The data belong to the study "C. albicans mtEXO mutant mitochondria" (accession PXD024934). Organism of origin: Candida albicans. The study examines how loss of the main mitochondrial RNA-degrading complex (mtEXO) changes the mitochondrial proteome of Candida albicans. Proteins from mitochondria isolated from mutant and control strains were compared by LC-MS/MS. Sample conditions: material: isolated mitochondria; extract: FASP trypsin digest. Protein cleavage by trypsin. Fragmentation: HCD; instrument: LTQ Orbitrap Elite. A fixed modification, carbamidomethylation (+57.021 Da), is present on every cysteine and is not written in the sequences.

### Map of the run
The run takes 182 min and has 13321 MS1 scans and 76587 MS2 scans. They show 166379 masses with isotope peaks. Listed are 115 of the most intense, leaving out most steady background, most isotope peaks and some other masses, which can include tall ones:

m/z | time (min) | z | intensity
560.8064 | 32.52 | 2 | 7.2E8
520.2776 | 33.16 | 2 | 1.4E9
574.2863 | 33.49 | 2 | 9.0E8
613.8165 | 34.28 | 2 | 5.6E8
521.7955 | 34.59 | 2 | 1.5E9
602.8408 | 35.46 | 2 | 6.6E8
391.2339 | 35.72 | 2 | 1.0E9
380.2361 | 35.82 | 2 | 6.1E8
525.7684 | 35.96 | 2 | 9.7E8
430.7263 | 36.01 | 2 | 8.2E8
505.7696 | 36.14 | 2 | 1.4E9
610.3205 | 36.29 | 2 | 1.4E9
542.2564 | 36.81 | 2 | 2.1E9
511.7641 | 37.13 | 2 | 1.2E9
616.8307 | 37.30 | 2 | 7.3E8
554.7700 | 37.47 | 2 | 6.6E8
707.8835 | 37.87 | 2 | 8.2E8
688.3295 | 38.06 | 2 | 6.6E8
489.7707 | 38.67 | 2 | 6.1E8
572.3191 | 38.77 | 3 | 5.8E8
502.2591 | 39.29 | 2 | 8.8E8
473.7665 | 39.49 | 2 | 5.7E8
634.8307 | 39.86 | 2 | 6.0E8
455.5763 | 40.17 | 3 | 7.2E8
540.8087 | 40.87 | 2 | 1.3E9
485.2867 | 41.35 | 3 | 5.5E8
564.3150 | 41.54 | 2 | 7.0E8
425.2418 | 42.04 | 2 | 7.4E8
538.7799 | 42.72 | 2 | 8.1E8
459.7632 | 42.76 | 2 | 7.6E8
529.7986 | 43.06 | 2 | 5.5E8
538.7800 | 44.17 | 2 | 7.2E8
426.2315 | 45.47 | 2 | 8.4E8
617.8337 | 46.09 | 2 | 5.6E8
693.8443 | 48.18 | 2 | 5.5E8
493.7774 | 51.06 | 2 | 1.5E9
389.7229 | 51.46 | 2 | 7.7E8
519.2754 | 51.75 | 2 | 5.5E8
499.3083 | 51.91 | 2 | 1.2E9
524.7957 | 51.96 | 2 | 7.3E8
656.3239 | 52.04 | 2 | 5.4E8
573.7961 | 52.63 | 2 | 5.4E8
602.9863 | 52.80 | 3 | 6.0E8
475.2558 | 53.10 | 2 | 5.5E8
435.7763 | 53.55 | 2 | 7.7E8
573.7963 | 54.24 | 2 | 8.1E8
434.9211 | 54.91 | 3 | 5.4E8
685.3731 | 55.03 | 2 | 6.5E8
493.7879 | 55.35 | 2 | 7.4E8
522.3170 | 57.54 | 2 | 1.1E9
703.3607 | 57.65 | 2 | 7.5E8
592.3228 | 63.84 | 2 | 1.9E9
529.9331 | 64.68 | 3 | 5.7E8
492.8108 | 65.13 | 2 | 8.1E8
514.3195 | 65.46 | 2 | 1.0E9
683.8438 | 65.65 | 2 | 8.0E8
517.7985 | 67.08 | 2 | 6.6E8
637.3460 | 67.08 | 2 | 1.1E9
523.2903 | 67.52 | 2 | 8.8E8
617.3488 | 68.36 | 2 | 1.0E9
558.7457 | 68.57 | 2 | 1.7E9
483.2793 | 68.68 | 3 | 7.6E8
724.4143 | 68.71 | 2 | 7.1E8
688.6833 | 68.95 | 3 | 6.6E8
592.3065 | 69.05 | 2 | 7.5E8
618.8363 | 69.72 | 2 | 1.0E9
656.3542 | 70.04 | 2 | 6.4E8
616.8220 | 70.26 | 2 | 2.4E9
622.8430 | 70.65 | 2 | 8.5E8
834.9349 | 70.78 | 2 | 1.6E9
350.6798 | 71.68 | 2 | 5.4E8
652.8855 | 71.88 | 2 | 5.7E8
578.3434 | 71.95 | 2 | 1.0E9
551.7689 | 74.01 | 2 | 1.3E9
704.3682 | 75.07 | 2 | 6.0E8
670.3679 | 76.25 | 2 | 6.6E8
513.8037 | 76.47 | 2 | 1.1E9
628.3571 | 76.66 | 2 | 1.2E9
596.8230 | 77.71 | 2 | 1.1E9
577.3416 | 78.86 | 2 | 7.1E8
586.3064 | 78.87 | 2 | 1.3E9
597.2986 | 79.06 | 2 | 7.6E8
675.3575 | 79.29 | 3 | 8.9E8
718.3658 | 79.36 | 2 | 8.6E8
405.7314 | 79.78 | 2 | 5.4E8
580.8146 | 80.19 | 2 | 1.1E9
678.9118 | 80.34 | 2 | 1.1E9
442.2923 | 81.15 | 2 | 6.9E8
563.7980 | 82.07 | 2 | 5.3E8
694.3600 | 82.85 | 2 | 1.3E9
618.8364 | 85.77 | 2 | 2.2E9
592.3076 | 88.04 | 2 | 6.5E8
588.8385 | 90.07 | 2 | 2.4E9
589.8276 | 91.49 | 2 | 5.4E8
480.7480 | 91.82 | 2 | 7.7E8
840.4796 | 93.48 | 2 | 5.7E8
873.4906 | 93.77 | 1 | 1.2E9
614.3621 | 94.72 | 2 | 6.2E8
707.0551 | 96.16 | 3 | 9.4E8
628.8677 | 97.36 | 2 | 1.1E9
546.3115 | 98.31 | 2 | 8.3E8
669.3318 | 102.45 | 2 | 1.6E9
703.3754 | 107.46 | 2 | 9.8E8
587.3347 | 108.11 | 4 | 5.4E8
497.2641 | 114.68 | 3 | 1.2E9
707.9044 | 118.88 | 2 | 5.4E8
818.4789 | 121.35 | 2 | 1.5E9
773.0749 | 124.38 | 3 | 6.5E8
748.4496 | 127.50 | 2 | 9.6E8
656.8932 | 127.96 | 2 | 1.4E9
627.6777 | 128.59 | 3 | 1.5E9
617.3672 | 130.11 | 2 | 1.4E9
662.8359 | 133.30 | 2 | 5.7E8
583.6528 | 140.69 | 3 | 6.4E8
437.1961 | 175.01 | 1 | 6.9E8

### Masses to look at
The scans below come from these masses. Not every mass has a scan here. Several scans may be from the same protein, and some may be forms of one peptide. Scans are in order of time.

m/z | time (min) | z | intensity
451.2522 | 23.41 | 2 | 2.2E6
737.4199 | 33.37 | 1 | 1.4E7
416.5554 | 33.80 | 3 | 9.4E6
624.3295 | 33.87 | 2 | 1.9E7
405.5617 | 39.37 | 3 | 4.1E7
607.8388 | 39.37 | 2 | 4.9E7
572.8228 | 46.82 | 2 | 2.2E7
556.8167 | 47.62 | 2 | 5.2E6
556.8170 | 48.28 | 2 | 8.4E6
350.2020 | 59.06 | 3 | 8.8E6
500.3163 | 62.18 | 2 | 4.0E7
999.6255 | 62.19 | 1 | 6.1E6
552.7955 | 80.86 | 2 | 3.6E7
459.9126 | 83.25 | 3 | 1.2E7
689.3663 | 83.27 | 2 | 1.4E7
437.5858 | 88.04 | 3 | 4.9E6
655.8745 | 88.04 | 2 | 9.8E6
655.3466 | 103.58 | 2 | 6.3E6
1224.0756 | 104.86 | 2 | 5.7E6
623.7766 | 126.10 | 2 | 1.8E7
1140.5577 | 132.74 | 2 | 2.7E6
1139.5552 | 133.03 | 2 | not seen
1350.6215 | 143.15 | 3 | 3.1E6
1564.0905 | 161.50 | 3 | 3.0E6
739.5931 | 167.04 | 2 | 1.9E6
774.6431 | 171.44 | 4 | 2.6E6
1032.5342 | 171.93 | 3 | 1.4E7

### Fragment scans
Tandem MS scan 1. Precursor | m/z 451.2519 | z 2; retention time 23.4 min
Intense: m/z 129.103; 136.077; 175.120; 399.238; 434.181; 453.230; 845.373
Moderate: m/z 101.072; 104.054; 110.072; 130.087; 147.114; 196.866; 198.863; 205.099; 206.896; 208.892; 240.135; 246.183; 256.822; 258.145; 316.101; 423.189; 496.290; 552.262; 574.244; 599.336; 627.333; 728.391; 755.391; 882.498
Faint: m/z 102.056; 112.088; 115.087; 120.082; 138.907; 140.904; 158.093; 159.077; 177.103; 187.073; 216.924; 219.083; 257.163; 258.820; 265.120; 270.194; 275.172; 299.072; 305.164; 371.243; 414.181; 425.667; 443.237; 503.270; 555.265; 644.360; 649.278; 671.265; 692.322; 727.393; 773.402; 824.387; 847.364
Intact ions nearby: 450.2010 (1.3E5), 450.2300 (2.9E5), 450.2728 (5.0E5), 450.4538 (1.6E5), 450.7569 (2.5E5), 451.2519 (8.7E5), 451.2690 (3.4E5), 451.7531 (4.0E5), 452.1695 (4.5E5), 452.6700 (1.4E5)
Peak assignments:
| m/z | ion |
|---|---|
| 101.072 | immonium Q |
| 102.056 | immonium E |
| 104.054 | immonium M |
| 112.088 | immonium R-17 |
| 129.103 | y1-18 |
| 130.087 | y1-17 |
| 147.114 | y1 |
| 240.135 | b4-17^2 |
| 257.163 | y2-18 |
| 258.145 | y2-17 |
| 270.194 | b2 |
| 275.172 | y2 |
| 305.164 | b5-18^2 |
| 371.243 | a3 |
| 399.238 | b3 |
| 496.290 | b4 |
| 503.270 | y4 |
| 599.336 | a5 |
| 627.333 | b5 |
| 727.393 | a6 |
| 755.391 | b6 |
Possible peptides:
* RLEPMQK (0.99)

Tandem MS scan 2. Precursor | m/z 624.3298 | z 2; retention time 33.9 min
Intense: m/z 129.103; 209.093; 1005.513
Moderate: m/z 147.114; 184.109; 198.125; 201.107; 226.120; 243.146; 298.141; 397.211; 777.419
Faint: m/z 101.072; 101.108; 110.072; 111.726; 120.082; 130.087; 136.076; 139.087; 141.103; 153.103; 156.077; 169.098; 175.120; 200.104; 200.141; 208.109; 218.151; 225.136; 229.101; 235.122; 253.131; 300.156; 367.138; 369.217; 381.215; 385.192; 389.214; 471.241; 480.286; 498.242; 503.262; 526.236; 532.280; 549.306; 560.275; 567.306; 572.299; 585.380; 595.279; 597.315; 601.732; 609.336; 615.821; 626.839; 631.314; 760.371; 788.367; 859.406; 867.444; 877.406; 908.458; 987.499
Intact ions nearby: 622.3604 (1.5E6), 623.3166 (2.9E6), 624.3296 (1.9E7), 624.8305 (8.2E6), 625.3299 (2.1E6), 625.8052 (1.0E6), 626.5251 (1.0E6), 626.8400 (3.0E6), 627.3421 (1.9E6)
Peak assignments:
| m/z | ion |
|---|---|
| 101.108 | immonium K |
| 129.103 | y1-18 |
| 130.087 | y1-17 |
| 136.076 | immonium Y |
| 147.114 | y1 |
| 200.141 | y2-18 |
| 218.151 | y2 |
| 225.136 | b2-18 |
| 226.120 | b2-17 |
| 243.146 | b2 |
| 298.141 | internal PAE |
| 300.156 | internal AEV |
| 381.215 | y3 |
| 389.214 | y7^2 |
| 397.211 | internal PAEV |
| 471.241 | b4 |
| 480.286 | y4 |
| 503.262 | y9^2 |
| 526.236 | internal PMPAE |
| 560.275 | internal PAEVY |
| 567.306 | y10^2 |
| 615.821 | parent-17^2 |
| 631.314 | internal PAEVYA |
| 777.419 | y7 |
| 867.444 | b8 |
| 908.458 | y8 |
| 987.499 | y9-18 |
| 1005.513 | y9 |
Possible peptides:
* NKPMPAEVYAK (0.99)

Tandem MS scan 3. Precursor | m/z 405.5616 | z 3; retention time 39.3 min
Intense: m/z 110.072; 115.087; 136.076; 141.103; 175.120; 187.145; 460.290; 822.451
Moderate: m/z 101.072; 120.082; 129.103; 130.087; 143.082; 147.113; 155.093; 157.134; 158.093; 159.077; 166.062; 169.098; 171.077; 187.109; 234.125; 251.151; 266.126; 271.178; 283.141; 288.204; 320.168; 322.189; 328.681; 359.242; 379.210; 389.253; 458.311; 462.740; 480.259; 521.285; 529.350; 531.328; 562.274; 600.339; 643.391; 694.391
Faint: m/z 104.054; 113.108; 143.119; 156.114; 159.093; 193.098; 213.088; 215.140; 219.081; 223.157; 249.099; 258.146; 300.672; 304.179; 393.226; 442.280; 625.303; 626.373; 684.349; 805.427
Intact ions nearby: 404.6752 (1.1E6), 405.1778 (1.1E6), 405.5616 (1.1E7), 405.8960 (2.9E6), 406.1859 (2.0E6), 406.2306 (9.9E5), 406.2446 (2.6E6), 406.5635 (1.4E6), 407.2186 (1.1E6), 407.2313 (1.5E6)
Peak assignments:
| m/z | ion |
|---|---|
| 101.072 | immonium Q |
| 110.072 | immonium H |
| 115.087 | a2 |
| 136.076 | immonium Y |
| 143.082 | b2 |
| 158.093 | y1-17 |
| 175.120 | y1 |
| 187.145 | internal TL-28 |
| 215.140 | internal TL |
| 223.157 | internal IH-28 |
| 251.151 | internal IH |
| 266.126 | internal HQ |
| 271.178 | y2-17 |
| 288.204 | y2 |
| 322.189 | internal AIH |
| 379.210 | internal IHQ |
| 389.253 | y3 |
| 393.226 | b4 |
| 442.280 | y4-18 |
| 460.290 | y4 |
| 480.259 | y8^2 |
| 521.285 | b5 |
| 531.328 | y5 |
| 684.349 | b6 |
| 694.391 | y6 |
| 805.427 | y7-17 |
| 822.451 | y7 |
Possible peptides:
* AAIHQYAATLR (0.99)

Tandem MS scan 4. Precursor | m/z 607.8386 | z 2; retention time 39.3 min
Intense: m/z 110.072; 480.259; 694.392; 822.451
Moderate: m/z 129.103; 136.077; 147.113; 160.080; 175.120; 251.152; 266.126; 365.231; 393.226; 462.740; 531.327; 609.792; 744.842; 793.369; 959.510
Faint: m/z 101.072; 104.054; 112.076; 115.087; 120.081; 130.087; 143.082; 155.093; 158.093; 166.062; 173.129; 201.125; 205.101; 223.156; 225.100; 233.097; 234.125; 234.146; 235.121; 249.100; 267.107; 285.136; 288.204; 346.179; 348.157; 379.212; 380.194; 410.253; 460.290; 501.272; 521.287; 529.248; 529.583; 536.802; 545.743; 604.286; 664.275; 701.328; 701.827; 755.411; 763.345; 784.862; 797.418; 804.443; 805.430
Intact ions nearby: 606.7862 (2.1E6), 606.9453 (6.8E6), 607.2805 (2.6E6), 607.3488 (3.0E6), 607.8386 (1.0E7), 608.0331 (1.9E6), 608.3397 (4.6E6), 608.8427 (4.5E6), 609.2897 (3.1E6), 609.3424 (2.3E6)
The same neutral mass as scan 3, at another charge and at about the same time. The peaks in common include that scan's b5, y1, y2, y4, y5, y6, y7 and y8^2.
Peak assignments:
| m/z | ion |
|---|---|
| 101.072 | immonium Q |
| 110.072 | immonium H |
| 115.087 | a2 |
| 136.077 | immonium Y |
| 143.082 | b2 |
| 158.093 | y1-17 |
| 175.120 | y1 |
| 223.156 | internal IH-28 |
| 251.152 | internal IH |
| 266.126 | internal HQ |
| 288.204 | y2 |
| 365.231 | a4 |
| 379.212 | internal IHQ |
| 393.226 | b4 |
| 460.290 | y4 |
| 480.259 | y8^2 |
| 521.287 | b5 |
| 531.327 | y5 |
| 536.802 | y9^2 |
| 694.392 | y6 |
| 804.443 | y7-18 |
| 805.430 | y7-17 |
| 822.451 | y7 |
| 959.510 | y8 |
Possible peptides:
* AAIHQYAATLR (0.99)

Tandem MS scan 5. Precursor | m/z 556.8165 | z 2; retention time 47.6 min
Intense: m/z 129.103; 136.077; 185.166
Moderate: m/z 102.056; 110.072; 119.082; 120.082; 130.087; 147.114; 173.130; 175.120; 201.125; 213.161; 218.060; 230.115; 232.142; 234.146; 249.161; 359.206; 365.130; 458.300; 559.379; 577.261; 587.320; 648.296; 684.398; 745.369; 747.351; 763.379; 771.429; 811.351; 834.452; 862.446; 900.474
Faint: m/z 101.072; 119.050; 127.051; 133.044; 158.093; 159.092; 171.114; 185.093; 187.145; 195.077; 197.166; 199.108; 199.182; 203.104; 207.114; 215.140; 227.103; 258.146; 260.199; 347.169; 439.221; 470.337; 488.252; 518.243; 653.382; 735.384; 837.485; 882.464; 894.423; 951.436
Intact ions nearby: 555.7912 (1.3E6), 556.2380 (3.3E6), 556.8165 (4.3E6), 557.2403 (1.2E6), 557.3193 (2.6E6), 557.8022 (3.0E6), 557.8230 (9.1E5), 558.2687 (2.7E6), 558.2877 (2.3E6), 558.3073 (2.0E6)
Peak assignments:
| m/z | ion |
|---|---|
| 102.056 | immonium E |
| 129.103 | y1-18 |
| 130.087 | y1-17 |
| 147.114 | y1 |
| 185.166 | a2 |
| 213.161 | b2 |
| 260.199 | y2 |
| 458.300 | y4 |
| 684.398 | y6 |
| 771.429 | y7 |
| 882.464 | y8-18 |
| 900.474 | y8 |
Possible peptides:
* VIESPEPTIK (0.99)

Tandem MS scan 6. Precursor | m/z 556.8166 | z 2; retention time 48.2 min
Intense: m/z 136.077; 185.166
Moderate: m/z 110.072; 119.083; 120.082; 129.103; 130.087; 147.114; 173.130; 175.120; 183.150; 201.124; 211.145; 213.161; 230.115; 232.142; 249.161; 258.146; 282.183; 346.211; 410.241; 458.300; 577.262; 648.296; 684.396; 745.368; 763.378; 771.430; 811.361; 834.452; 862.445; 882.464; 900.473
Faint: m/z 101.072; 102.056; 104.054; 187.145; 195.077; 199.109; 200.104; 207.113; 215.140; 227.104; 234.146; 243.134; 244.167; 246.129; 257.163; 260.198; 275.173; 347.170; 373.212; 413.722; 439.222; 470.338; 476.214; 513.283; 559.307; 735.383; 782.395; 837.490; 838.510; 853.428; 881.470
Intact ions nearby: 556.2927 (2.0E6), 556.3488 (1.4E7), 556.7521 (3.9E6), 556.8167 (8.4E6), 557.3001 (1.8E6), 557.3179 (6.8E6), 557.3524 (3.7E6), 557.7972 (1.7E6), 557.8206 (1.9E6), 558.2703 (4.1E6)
Same precursor as scan 5. Recurring here: scan 5's b2, y1, y2, y4, y6, y7 and y8.
Peak assignments:
| m/z | ion |
|---|---|
| 102.056 | immonium E |
| 129.103 | y1-18 |
| 130.087 | y1-17 |
| 147.114 | y1 |
| 185.166 | a2 |
| 213.161 | b2 |
| 260.198 | y2 |
| 458.300 | y4 |
| 684.396 | y6 |
| 771.430 | y7 |
| 853.428 | b8 |
| 882.464 | y8-18 |
| 900.473 | y8 |
Possible peptides:
* VIESPEPTIK (0.99)

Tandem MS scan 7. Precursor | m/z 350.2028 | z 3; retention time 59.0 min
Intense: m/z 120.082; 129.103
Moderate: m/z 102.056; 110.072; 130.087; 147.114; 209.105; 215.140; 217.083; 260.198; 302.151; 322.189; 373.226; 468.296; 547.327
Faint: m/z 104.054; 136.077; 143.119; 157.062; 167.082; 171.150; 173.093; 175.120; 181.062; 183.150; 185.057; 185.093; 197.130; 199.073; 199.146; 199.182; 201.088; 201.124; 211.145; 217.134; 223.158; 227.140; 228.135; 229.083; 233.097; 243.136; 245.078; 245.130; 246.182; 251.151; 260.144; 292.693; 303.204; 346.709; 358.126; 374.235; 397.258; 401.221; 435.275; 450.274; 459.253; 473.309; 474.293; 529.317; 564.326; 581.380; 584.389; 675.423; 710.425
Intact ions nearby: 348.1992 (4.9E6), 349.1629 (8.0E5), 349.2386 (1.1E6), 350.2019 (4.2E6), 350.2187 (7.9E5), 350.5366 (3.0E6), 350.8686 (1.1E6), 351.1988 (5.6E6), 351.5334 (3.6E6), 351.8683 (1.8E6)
Peak assignments:
| m/z | ion |
|---|---|
| 102.056 | immonium E |
| 104.054 | immonium M |
| 120.082 | immonium F |
| 129.103 | y1-18 |
| 130.087 | y1-17 |
| 147.114 | y1 |
| 215.140 | a2 |
| 243.136 | b2 |
| 246.182 | y2 |
| 302.151 | internal PFG |
| 303.204 | y3 |
| 373.226 | internal KPF |
| 401.221 | internal PFGV |
| 450.274 | y4 |
| 459.253 | y8-18^2 |
| 547.327 | y5 |
| 675.423 | y6 |
Possible peptides:
* LEMKPFGVK (0.99)

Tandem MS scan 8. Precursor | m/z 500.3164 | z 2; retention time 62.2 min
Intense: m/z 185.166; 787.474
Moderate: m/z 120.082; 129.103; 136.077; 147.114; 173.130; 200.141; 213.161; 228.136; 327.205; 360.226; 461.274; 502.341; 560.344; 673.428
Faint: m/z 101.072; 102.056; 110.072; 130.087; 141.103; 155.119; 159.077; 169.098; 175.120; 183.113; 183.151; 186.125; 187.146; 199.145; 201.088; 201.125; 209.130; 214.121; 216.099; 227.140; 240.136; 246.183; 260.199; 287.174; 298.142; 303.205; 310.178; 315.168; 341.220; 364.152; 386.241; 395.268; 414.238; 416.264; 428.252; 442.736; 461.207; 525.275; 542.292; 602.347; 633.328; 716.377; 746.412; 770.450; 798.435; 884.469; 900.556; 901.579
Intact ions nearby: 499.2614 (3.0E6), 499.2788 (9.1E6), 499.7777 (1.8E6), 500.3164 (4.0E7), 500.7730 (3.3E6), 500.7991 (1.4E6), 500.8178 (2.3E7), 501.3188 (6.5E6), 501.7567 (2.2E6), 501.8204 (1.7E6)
Peak assignments:
| m/z | ion |
|---|---|
| 129.103 | y1-18 |
| 130.087 | y1-17 |
| 147.114 | y1 |
| 159.077 | internal TG |
| 173.130 | internal VT-28 |
| 183.113 | internal VT-18 |
| 185.166 | a2 |
| 200.141 | internal IN-28 |
| 201.125 | internal VT |
| 213.161 | b2 |
| 214.121 | internal GGV |
| 216.099 | internal TGG |
| 228.136 | internal IN |
| 246.183 | y2 |
| 303.205 | y3 |
| 310.178 | b3-17 |
| 315.168 | internal VTGG |
| 327.205 | b3 |
| 341.220 | internal INI |
| 360.226 | y4 |
| 428.252 | internal NIVT |
| 461.274 | y5 |
| 560.344 | y6 |
| 673.428 | y7 |
| 770.450 | y8-17 |
| 787.474 | y8 |
| 900.556 | y9 |
Possible peptides:
* VINIVTGGVK (0.99)

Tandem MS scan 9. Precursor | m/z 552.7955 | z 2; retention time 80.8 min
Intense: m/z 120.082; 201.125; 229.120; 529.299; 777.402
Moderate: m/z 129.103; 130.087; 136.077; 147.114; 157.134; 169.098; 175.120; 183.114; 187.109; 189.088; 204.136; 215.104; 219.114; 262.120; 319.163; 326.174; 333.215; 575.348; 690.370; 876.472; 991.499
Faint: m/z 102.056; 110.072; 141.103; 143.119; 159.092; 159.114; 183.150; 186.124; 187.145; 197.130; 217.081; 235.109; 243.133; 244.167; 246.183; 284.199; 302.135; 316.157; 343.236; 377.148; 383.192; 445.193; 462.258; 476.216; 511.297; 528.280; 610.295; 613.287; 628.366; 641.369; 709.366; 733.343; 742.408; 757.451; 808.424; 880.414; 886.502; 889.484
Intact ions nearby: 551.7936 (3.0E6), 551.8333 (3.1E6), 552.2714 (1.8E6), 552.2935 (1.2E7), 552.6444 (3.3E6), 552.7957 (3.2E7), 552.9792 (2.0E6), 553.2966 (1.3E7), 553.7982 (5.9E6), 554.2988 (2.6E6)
Peak assignments:
| m/z | ion |
|---|---|
| 102.056 | immonium E |
| 129.103 | y1-18 |
| 130.087 | y1-17 |
| 147.114 | y1 |
| 201.125 | a2 |
| 229.120 | b2 |
| 246.183 | y2 |
| 302.135 | internal DVS |
| 333.215 | y3 |
| 445.193 | internal SDLE |
| 462.258 | y4 |
| 575.348 | y5 |
| 690.370 | y6 |
| 777.402 | y7 |
| 876.472 | y8 |
| 991.499 | y9 |
Possible peptides:
* LDVSDLESVK (0.99)

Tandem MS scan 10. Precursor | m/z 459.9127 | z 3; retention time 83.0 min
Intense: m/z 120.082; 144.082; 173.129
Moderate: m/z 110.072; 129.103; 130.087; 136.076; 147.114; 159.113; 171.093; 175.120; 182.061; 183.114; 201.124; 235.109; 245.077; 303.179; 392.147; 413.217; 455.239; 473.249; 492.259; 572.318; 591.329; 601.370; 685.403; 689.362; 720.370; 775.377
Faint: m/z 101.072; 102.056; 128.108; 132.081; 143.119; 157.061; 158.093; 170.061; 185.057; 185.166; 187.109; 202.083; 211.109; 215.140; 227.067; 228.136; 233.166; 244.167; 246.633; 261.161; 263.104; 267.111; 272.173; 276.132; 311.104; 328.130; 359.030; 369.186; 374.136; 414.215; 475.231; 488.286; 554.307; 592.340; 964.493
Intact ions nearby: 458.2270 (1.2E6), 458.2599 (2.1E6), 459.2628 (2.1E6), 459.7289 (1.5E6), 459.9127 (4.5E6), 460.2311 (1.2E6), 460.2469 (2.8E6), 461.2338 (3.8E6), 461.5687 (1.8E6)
Peak assignments:
| m/z | ion |
|---|---|
| 101.072 | immonium Q |
| 102.056 | immonium E |
| 110.072 | immonium H |
| 120.082 | immonium F |
| 129.103 | y1-18 |
| 130.087 | y1-17 |
| 136.076 | immonium Y |
| 147.114 | y1 |
| 211.109 | b2-17 |
| 228.136 | b2 |
| 413.217 | y3 |
| 414.215 | internal YLH |
| 689.362 | b6 |
| 964.493 | y7 |
Possible peptides:
* LNSVFQYLHEK (0.99)

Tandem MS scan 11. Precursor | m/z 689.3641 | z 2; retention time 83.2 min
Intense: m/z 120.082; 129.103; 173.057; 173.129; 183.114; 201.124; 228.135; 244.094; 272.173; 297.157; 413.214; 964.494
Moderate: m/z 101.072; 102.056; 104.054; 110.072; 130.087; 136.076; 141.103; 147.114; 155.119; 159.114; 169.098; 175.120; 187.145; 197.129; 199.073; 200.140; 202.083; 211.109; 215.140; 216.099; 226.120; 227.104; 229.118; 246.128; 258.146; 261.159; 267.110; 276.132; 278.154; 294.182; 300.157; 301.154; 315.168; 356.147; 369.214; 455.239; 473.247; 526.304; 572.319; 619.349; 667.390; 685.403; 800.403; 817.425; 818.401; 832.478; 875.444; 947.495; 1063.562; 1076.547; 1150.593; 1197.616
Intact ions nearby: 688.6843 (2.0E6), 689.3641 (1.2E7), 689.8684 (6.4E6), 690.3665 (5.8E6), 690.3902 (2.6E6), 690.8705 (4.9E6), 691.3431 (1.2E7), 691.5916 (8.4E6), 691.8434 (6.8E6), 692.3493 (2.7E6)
Same neutral mass as scan 10, in a different charge state and at about the same time. The peaks in common include scan 10's b2, y1, y3 and y7.
Peak assignments:
| m/z | ion |
|---|---|
| 101.072 | immonium Q |
| 102.056 | immonium E |
| 110.072 | immonium H |
| 120.082 | immonium F |
| 129.103 | y1-18 |
| 130.087 | y1-17 |
| 136.076 | immonium Y |
| 147.114 | y1 |
| 200.140 | a2 |
| 211.109 | b2-17 |
| 228.135 | b2 |
| 258.146 | y2-18 |
| 297.157 | b3-18 |
| 301.154 | internal NSV |
| 315.168 | b3 |
| 413.214 | y3 |
| 526.304 | y4 |
| 800.403 | y6-17 |
| 817.425 | y6 |
| 947.495 | b8-18 |
| 964.494 | y7 |
| 1063.562 | y8 |
| 1150.593 | y9 |
Possible peptides:
* LNSVFQYLHEK (0.99)

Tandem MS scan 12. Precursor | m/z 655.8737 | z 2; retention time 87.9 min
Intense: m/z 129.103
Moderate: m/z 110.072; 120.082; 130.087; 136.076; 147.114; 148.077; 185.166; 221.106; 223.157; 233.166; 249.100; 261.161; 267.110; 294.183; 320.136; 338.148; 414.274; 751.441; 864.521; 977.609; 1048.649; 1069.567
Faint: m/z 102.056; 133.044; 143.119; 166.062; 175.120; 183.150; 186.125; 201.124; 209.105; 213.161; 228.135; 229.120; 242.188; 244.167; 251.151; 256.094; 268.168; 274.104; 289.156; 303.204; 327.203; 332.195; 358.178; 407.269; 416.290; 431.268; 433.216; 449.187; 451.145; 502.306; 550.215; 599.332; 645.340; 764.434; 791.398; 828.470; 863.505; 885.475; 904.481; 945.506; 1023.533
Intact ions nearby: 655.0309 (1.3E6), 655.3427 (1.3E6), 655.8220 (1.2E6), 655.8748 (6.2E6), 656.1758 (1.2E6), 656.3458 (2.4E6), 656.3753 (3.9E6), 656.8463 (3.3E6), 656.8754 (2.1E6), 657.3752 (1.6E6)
Peak assignments:
| m/z | ion |
|---|---|
| 120.082 | immonium F |
| 129.103 | y1-18 |
| 130.087 | y1-17 |
| 136.076 | immonium Y |
| 147.114 | y1 |
| 242.188 | b2 |
| 294.183 | y2 |
| 407.269 | y3 |
| 599.332 | y10^2 |
| 791.398 | b7 |
| 904.481 | b8 |
| 1069.567 | y9 |
Possible peptides:
* LKDDYGVIIFK (0.99)

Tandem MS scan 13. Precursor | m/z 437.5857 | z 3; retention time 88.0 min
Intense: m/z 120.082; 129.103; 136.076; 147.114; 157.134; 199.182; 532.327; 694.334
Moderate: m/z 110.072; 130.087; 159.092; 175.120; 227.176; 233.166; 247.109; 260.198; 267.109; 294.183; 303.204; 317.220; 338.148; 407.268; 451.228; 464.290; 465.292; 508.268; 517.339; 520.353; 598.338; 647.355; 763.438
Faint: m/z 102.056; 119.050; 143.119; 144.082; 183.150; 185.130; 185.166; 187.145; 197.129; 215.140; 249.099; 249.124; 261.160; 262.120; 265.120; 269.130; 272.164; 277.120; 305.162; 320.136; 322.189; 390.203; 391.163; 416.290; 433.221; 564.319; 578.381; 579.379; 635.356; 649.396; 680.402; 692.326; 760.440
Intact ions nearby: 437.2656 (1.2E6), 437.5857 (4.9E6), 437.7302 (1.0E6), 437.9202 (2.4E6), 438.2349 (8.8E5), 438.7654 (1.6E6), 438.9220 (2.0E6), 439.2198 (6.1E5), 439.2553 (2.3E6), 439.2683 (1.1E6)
Same neutral mass as scan 12, in a different charge state and at about the same time. Shared peaks include scan 12's y1, y2 and y3.
Peak assignments:
| m/z | ion |
|---|---|
| 120.082 | immonium F |
| 129.103 | y1-18 |
| 130.087 | y1-17 |
| 136.076 | immonium Y |
| 147.114 | y1 |
| 294.183 | y2 |
| 407.268 | y3 |
| 520.353 | y4 |
| 692.326 | b6 |
Possible peptides:
* LKDDYGVIIFK (0.99)

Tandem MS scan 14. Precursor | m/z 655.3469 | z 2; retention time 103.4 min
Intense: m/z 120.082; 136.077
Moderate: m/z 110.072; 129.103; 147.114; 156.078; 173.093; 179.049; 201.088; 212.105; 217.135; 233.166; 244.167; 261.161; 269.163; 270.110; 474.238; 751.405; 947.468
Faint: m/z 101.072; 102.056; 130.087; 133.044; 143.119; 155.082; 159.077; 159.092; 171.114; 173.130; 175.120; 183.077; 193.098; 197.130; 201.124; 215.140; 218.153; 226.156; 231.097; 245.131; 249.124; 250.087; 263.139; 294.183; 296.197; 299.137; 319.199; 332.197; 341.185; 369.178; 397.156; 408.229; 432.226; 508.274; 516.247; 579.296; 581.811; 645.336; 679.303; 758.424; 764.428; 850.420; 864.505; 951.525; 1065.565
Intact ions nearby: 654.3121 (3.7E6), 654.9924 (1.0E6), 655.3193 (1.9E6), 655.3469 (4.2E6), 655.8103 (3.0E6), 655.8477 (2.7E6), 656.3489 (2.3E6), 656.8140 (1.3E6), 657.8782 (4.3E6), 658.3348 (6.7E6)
Peak assignments:
| m/z | ion |
|---|---|
| 102.056 | immonium E |
| 120.082 | immonium F |
| 129.103 | y1-18 |
| 130.087 | y1-17 |
| 147.114 | y1 |
| 217.135 | a2 |
| 245.131 | b2 |
| 294.183 | y2 |
| 299.137 | internal PNS |
| 408.229 | y3 |
| 581.811 | y10^2 |
| 751.405 | y6 |
| 951.525 | y8 |
| 1065.565 | y9 |
Possible peptides:
* FPNSITELNFK (0.99)

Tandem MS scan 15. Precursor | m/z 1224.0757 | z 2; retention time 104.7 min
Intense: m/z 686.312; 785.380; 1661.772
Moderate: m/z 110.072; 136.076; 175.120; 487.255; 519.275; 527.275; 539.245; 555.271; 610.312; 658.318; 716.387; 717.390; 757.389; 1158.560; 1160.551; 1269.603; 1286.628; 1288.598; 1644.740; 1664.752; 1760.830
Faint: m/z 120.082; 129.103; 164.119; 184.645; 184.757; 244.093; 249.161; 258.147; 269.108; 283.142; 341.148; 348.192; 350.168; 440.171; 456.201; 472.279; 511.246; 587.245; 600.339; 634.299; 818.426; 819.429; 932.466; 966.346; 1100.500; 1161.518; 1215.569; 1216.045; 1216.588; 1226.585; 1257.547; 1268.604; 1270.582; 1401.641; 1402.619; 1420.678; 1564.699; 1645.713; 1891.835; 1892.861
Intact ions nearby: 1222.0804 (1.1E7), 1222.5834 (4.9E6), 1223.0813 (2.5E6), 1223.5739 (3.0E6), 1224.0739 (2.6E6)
Peak assignments:
| m/z | ion |
|---|---|
| 110.072 | immonium H |
| 120.082 | immonium F |
| 136.076 | immonium Y |
| 175.120 | y1 |
| 244.093 | internal DQ |
| 269.108 | internal HM |
| 341.148 | internal DQP |
| 519.275 | y4 |
| 527.275 | a6 |
| 555.271 | b6 |
| 634.299 | y5 |
| 658.318 | a7 |
| 686.312 | b7 |
| 757.389 | a8 |
| 785.380 | b8 |
| 818.426 | y7 |
| 819.429 | y7 13C |
| 932.466 | y8 |
| 1100.500 | y20^2 |
| 1158.560 | y10 |
| 1268.604 | y11-18 |
| 1269.603 | y11-17 |
| 1270.582 | b12-18 |
| 1286.628 | y11 |
| 1288.598 | b12 |
| 1401.641 | y12 |
| 1564.699 | y13 |
| 1644.740 | y14-17 |
| 1661.772 | y14 |
| 1760.830 | y15 |
Possible peptides:
* VFGGGHMVPYDQPENALDMVNR at M+1 (0.99)

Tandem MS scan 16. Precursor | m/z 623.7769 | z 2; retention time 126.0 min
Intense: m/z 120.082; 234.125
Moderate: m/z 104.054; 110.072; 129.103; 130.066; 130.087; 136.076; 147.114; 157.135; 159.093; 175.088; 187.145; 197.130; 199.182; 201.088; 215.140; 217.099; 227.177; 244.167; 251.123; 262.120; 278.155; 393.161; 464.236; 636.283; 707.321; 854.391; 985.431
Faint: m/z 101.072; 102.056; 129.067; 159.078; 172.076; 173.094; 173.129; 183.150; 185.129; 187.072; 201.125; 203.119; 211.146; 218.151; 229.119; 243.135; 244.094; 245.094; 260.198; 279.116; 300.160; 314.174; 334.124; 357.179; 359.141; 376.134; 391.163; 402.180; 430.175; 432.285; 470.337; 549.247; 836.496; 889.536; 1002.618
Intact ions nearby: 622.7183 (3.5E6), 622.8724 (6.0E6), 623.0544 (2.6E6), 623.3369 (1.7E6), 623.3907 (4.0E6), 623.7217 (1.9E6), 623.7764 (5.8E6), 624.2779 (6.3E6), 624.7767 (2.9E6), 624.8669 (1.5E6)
Peak assignments:
| m/z | ion |
|---|---|
| 101.072 | internal AG-28 |
| 104.054 | immonium M |
| 120.082 | immonium F |
| 129.067 | internal AG |
| 129.103 | y1-18 |
| 130.087 | y1-17 |
| 147.114 | y1 |
| 159.093 | immonium W |
| 234.125 | a2 |
| 244.094 | internal AGD |
| 245.094 | b2-17 |
| 251.123 | internal FM-28 |
| 262.120 | b2 |
| 278.155 | y2 |
| 279.116 | internal FM |
| 376.134 | b3-17 |
| 391.163 | internal FAGD |
| 393.161 | b3 |
| 430.175 | internal AGDW |
| 464.236 | y3 |
| 636.283 | y5 |
| 707.321 | y6 |
| 854.391 | y7 |
| 985.431 | y8 |
Possible peptides:
* NFMFAGDWMK (0.99)

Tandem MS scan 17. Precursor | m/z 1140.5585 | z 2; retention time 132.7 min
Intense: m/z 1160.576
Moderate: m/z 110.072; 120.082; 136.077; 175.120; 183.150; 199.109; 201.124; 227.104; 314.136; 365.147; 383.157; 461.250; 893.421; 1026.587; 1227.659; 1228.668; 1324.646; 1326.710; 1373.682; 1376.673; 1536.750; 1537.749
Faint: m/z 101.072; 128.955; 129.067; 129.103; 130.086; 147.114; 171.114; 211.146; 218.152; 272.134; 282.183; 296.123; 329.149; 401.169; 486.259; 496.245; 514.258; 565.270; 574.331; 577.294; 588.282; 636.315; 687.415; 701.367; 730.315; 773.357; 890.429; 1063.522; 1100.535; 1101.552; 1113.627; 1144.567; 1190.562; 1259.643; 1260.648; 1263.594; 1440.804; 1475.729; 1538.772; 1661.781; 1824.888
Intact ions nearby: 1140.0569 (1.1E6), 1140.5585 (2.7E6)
Peak assignments:
| m/z | ion |
|---|---|
| 101.072 | immonium Q |
| 120.082 | immonium F |
| 136.077 | immonium Y |
| 175.120 | y1 |
| 201.124 | a2 |
| 314.136 | internal PES |
| 329.149 | internal QEA |
| 401.169 | internal PESS |
| 565.270 | y4 |
| 636.315 | y5 |
| 893.421 | y7 |
| 1063.522 | y9 |
| 1100.535 | b10-18 |
| 1160.576 | y10 |
| 1259.643 | y11 |
| 1260.648 | y11 13C |
| 1373.682 | y12 |
| 1536.750 | y13 |
| 1537.749 | y13 13C |
Possible peptides:
* DLPESSIYNVPGIQEAFNER at M+2 (0.90)

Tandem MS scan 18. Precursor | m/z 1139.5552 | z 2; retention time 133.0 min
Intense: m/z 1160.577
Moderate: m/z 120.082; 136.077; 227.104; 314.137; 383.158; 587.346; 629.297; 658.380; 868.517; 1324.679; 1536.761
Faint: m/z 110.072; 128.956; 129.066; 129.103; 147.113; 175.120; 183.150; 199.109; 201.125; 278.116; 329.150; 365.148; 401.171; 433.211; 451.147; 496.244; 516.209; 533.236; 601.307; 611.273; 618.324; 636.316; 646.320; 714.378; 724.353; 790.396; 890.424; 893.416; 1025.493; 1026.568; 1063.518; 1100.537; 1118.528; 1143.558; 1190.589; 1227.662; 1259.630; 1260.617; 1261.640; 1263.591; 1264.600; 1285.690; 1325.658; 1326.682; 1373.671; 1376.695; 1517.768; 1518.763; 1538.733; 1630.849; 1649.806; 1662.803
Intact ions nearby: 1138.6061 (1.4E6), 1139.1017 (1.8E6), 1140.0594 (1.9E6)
Peak assignments:
| m/z | ion |
|---|---|
| 120.082 | immonium F |
| 136.077 | immonium Y |
| 175.120 | y1 |
| 199.109 | internal PE-28 |
| 201.125 | a2 |
| 227.104 | internal PE |
| 278.116 | internal YN |
| 314.137 | internal PES |
| 401.171 | y3-17 |
| 611.273 | b6-18 |
| 636.316 | y5 |
| 724.353 | b7-18 |
| 893.416 | y7 |
| 1025.493 | y18^2 |
| 1063.518 | y9 |
| 1100.537 | b10-18 |
| 1118.528 | b10 |
| 1143.558 | y10-17 |
| 1160.577 | y10 |
| 1259.630 | y11 |
| 1373.671 | y12 |
| 1518.763 | y13-18 |
| 1536.761 | y13 |
| 1649.806 | y14 |
Possible peptides:
* DLPESSIYNVPGIQEAFNER (0.99)
Further peaks fit a co-eluting peptide: IGFDNVITMTTGSAPIAPETIK (2+), giving y1 147.113, b4 433.211, b6 646.320, y6 658.380, y8 868.517

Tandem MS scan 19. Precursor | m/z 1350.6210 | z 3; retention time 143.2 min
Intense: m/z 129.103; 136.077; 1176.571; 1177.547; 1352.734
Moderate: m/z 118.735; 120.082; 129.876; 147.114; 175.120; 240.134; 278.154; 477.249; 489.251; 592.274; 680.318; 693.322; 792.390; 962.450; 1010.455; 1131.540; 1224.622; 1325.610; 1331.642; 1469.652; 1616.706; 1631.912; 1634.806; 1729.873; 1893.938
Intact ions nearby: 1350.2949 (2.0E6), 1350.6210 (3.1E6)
Peak assignments:
| m/z | ion |
|---|---|
| 120.082 | immonium F |
| 129.103 | y1-18 |
| 136.077 | immonium Y |
| 147.114 | y1 |
| 278.154 | y2 |
| 477.249 | y4 |
| 592.274 | y5 |
| 693.322 | y6 |
| 792.390 | y7 |
| 1176.571 | y11 |
| 1469.652 | b13 |
Possible peptides:
* KFIESETGADYLDFLYNNAGQSCTFPATDVTDAQMK at M+2 (0.45)
* KFIESETGADYLDFLYN(deam)NAGQSCTFPATDVTDAQMK at M+1 (0.05)
* KFIESETGADYLDFLYNN(deam)AGQSCTFPATDVTDAQMK at M+1 (0.05)
* something else (0.45)
The extra dalton could be deamidation or an isotope peak.

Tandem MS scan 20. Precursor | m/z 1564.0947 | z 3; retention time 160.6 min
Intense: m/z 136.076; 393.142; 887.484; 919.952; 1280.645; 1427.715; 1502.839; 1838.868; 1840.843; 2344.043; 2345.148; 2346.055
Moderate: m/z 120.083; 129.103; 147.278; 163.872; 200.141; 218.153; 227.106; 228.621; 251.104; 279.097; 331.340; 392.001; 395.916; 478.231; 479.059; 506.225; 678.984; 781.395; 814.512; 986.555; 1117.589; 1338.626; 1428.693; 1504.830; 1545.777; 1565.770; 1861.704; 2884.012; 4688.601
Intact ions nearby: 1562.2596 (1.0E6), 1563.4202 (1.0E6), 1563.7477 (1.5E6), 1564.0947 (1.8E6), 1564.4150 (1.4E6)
Peak assignments: no ion series assigned
Possible peptides: none found

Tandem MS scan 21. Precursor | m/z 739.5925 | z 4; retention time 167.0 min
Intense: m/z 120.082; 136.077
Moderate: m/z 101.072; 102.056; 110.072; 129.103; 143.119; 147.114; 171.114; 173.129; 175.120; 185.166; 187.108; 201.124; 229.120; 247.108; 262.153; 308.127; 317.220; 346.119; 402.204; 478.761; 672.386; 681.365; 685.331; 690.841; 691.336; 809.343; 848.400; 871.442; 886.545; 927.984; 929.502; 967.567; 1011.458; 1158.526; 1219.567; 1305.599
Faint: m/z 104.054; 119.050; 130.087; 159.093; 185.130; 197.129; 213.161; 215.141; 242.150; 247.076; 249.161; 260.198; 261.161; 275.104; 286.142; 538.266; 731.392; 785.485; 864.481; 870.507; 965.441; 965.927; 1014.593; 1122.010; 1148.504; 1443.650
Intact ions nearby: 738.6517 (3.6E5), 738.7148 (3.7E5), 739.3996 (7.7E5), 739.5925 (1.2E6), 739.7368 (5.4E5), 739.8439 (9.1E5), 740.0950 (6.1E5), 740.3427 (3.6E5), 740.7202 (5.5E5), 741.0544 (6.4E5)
Peak assignments:
| m/z | ion |
|---|---|
| 101.072 | a1 |
| 102.056 | immonium E |
| 110.072 | immonium H |
| 120.082 | immonium F |
| 136.077 | immonium Y |
| 175.120 | y1 |
| 262.153 | y2 |
| 275.104 | b2-17 |
| 308.127 | internal YSG |
| 538.266 | y4 |
| 685.331 | y5 |
| 809.343 | b7-18 |
| 848.400 | y6 |
| 965.441 | y14^2 |
| 1011.458 | y7 |
| 1122.010 | y17^2 |
| 1158.526 | y8 |
| 1305.599 | y9 |
Possible peptides:
* QYSGYLDVVDEDKHFFYYFFESR at M+1 (0.90)

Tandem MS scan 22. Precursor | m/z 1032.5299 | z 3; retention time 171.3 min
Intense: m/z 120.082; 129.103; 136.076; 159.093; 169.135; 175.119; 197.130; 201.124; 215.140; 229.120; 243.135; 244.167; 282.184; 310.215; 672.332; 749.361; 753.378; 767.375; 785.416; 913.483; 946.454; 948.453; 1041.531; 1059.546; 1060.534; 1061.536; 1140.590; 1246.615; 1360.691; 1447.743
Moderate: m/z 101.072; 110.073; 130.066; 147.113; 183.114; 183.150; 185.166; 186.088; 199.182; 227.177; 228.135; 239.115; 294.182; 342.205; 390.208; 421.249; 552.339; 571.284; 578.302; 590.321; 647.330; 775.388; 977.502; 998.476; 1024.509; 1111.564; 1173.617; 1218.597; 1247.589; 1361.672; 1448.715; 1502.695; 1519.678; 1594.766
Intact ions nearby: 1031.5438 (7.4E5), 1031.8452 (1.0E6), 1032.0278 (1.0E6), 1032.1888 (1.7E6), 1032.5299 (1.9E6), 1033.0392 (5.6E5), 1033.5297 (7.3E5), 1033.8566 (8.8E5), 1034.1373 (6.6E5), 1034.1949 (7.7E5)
Peak assignments:
| m/z | ion |
|---|---|
| 101.072 | immonium Q |
| 120.082 | immonium F |
| 136.076 | immonium Y |
| 159.093 | immonium W |
| 175.119 | y1 |
| 215.140 | a2 |
| 243.135 | b2 |
| 310.215 | internal LPV |
| 390.208 | y3 |
| 421.249 | b4-18 |
| 552.339 | b5 |
| 647.330 | y5 |
| 775.388 | y6 |
| 946.454 | y8 |
| 1041.531 | y9-18 |
| 1059.546 | y9 |
| 1519.678 | y12 |
Possible peptides:
* ELPVLIYAGDKDFICNWLGNQAWTNR at M+2 (0.90)

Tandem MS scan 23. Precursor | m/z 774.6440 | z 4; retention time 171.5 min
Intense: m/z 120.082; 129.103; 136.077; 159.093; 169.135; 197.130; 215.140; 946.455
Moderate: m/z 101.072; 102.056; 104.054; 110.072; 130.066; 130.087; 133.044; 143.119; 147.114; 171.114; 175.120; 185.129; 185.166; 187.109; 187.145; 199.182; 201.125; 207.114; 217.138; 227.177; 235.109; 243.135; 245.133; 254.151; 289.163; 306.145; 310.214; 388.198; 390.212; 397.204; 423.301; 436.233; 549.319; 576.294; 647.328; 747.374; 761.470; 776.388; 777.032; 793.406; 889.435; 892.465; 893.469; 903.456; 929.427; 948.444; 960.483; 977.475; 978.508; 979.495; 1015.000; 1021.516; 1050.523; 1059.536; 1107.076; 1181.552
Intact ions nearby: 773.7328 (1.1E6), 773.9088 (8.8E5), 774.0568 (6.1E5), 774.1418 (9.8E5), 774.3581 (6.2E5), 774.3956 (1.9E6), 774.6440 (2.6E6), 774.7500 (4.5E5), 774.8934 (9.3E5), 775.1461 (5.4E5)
Peak assignments:
| m/z | ion |
|---|---|
| 101.072 | immonium Q |
| 102.056 | a1 |
| 120.082 | immonium F |
| 133.044 | immonium C(cam) |
| 136.077 | immonium Y |
| 143.119 | internal LG-28 |
| 159.093 | immonium W |
| 169.135 | internal PV-28 |
| 171.114 | internal LG |
| 175.120 | y1 |
| 197.130 | internal PV |
| 199.182 | internal LI-28 |
| 207.114 | internal YA-28 |
| 215.140 | a2 |
| 227.177 | internal LI |
| 235.109 | internal YA |
| 243.135 | b2 |
| 289.163 | y2 |
| 310.214 | internal LPV |
| 388.198 | y6^2 |
| 390.212 | y3 |
| 423.301 | internal LPVL |
| 576.294 | y4 |
| 647.328 | y5 |
| 889.435 | y7 |
| 929.427 | y8-17 |
| 946.455 | y8 |
| 1059.536 | y9 |
Possible peptides:
* ELPVLIYAGDKDFICNWLGNQAWTNR at M+2 (0.85)
* something else (0.15)

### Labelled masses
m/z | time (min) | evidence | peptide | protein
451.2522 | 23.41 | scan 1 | RLEPMQK | AYR1
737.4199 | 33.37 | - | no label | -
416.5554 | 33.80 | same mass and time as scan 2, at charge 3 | NKPMPAEVYAK | AYR1
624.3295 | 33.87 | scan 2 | NKPMPAEVYAK | AYR1
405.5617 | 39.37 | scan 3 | AAIHQYAATLR | AYR1
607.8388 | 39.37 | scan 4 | AAIHQYAATLR | AYR1
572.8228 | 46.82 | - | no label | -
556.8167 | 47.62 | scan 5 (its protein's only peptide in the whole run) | VIESPEPTIK | ER membrane protein complex subunit 7 beta-sandwich domain-containing protein (Q5AAP7) (rests on one peptide)
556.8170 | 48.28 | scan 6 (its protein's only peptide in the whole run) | VIESPEPTIK | ER membrane protein complex subunit 7 beta-sandwich domain-containing protein (Q5AAP7) (rests on one peptide)
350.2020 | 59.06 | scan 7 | LEMKPFGVK | AYR1
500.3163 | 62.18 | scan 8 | VINIVTGGVK | AYR1
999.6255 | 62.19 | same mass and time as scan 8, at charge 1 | VINIVTGGVK | AYR1
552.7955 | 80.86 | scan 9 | LDVSDLESVK | AYR1
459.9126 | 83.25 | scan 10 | LNSVFQYLHEK | AYR1
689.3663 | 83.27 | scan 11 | LNSVFQYLHEK | AYR1
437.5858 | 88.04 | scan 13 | LKDDYGVIIFK | AYR1
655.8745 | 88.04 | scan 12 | LKDDYGVIIFK | AYR1
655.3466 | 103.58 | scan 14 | FPNSITELNFK | CPY1
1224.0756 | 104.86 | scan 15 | VFGGGHMVPYDQPENALDMVNR at M+1 | CPY1
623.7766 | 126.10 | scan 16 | NFMFAGDWMK | CPY1
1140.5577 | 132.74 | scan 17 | DLPESSIYNVPGIQEAFNER at M+2 | AYR1
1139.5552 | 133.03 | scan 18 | DLPESSIYNVPGIQEAFNER | AYR1
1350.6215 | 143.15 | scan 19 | KFIESETGADYLDFLYNNAGQSCTFPATDVTDAQMK at M+2 (only a guess) | AYR1, if the peptide is right
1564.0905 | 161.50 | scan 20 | no label | -
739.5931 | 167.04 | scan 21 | QYSGYLDVVDEDKHFFYYFFESR at M+1 | CPY1
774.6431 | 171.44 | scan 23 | ELPVLIYAGDKDFICNWLGNQAWTNR at M+2 | CPY1
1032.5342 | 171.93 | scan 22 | ELPVLIYAGDKDFICNWLGNQAWTNR at M+2 | CPY1

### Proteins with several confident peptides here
- Scans 1, 2, 3, 4, 7, 8, 9, 10, 11, 12, 13, 17 and 18: 9 peptides of Acylglycerone-phosphate reductase (AYR1, A0A1D8PJ12). These scans cover residues 38-65, 155-184, 192-211, 218-228 and 276-286 of its 293 residues. Scan 19 may belong here too.
- Scans 14, 15, 16, 21, 22 and 23: 5 peptides of Carboxypeptidase Y (CPY1, P30574). These scans cover residues 89-99, 142-164, 428-437, 450-475 and 513-534 of its 542 residues.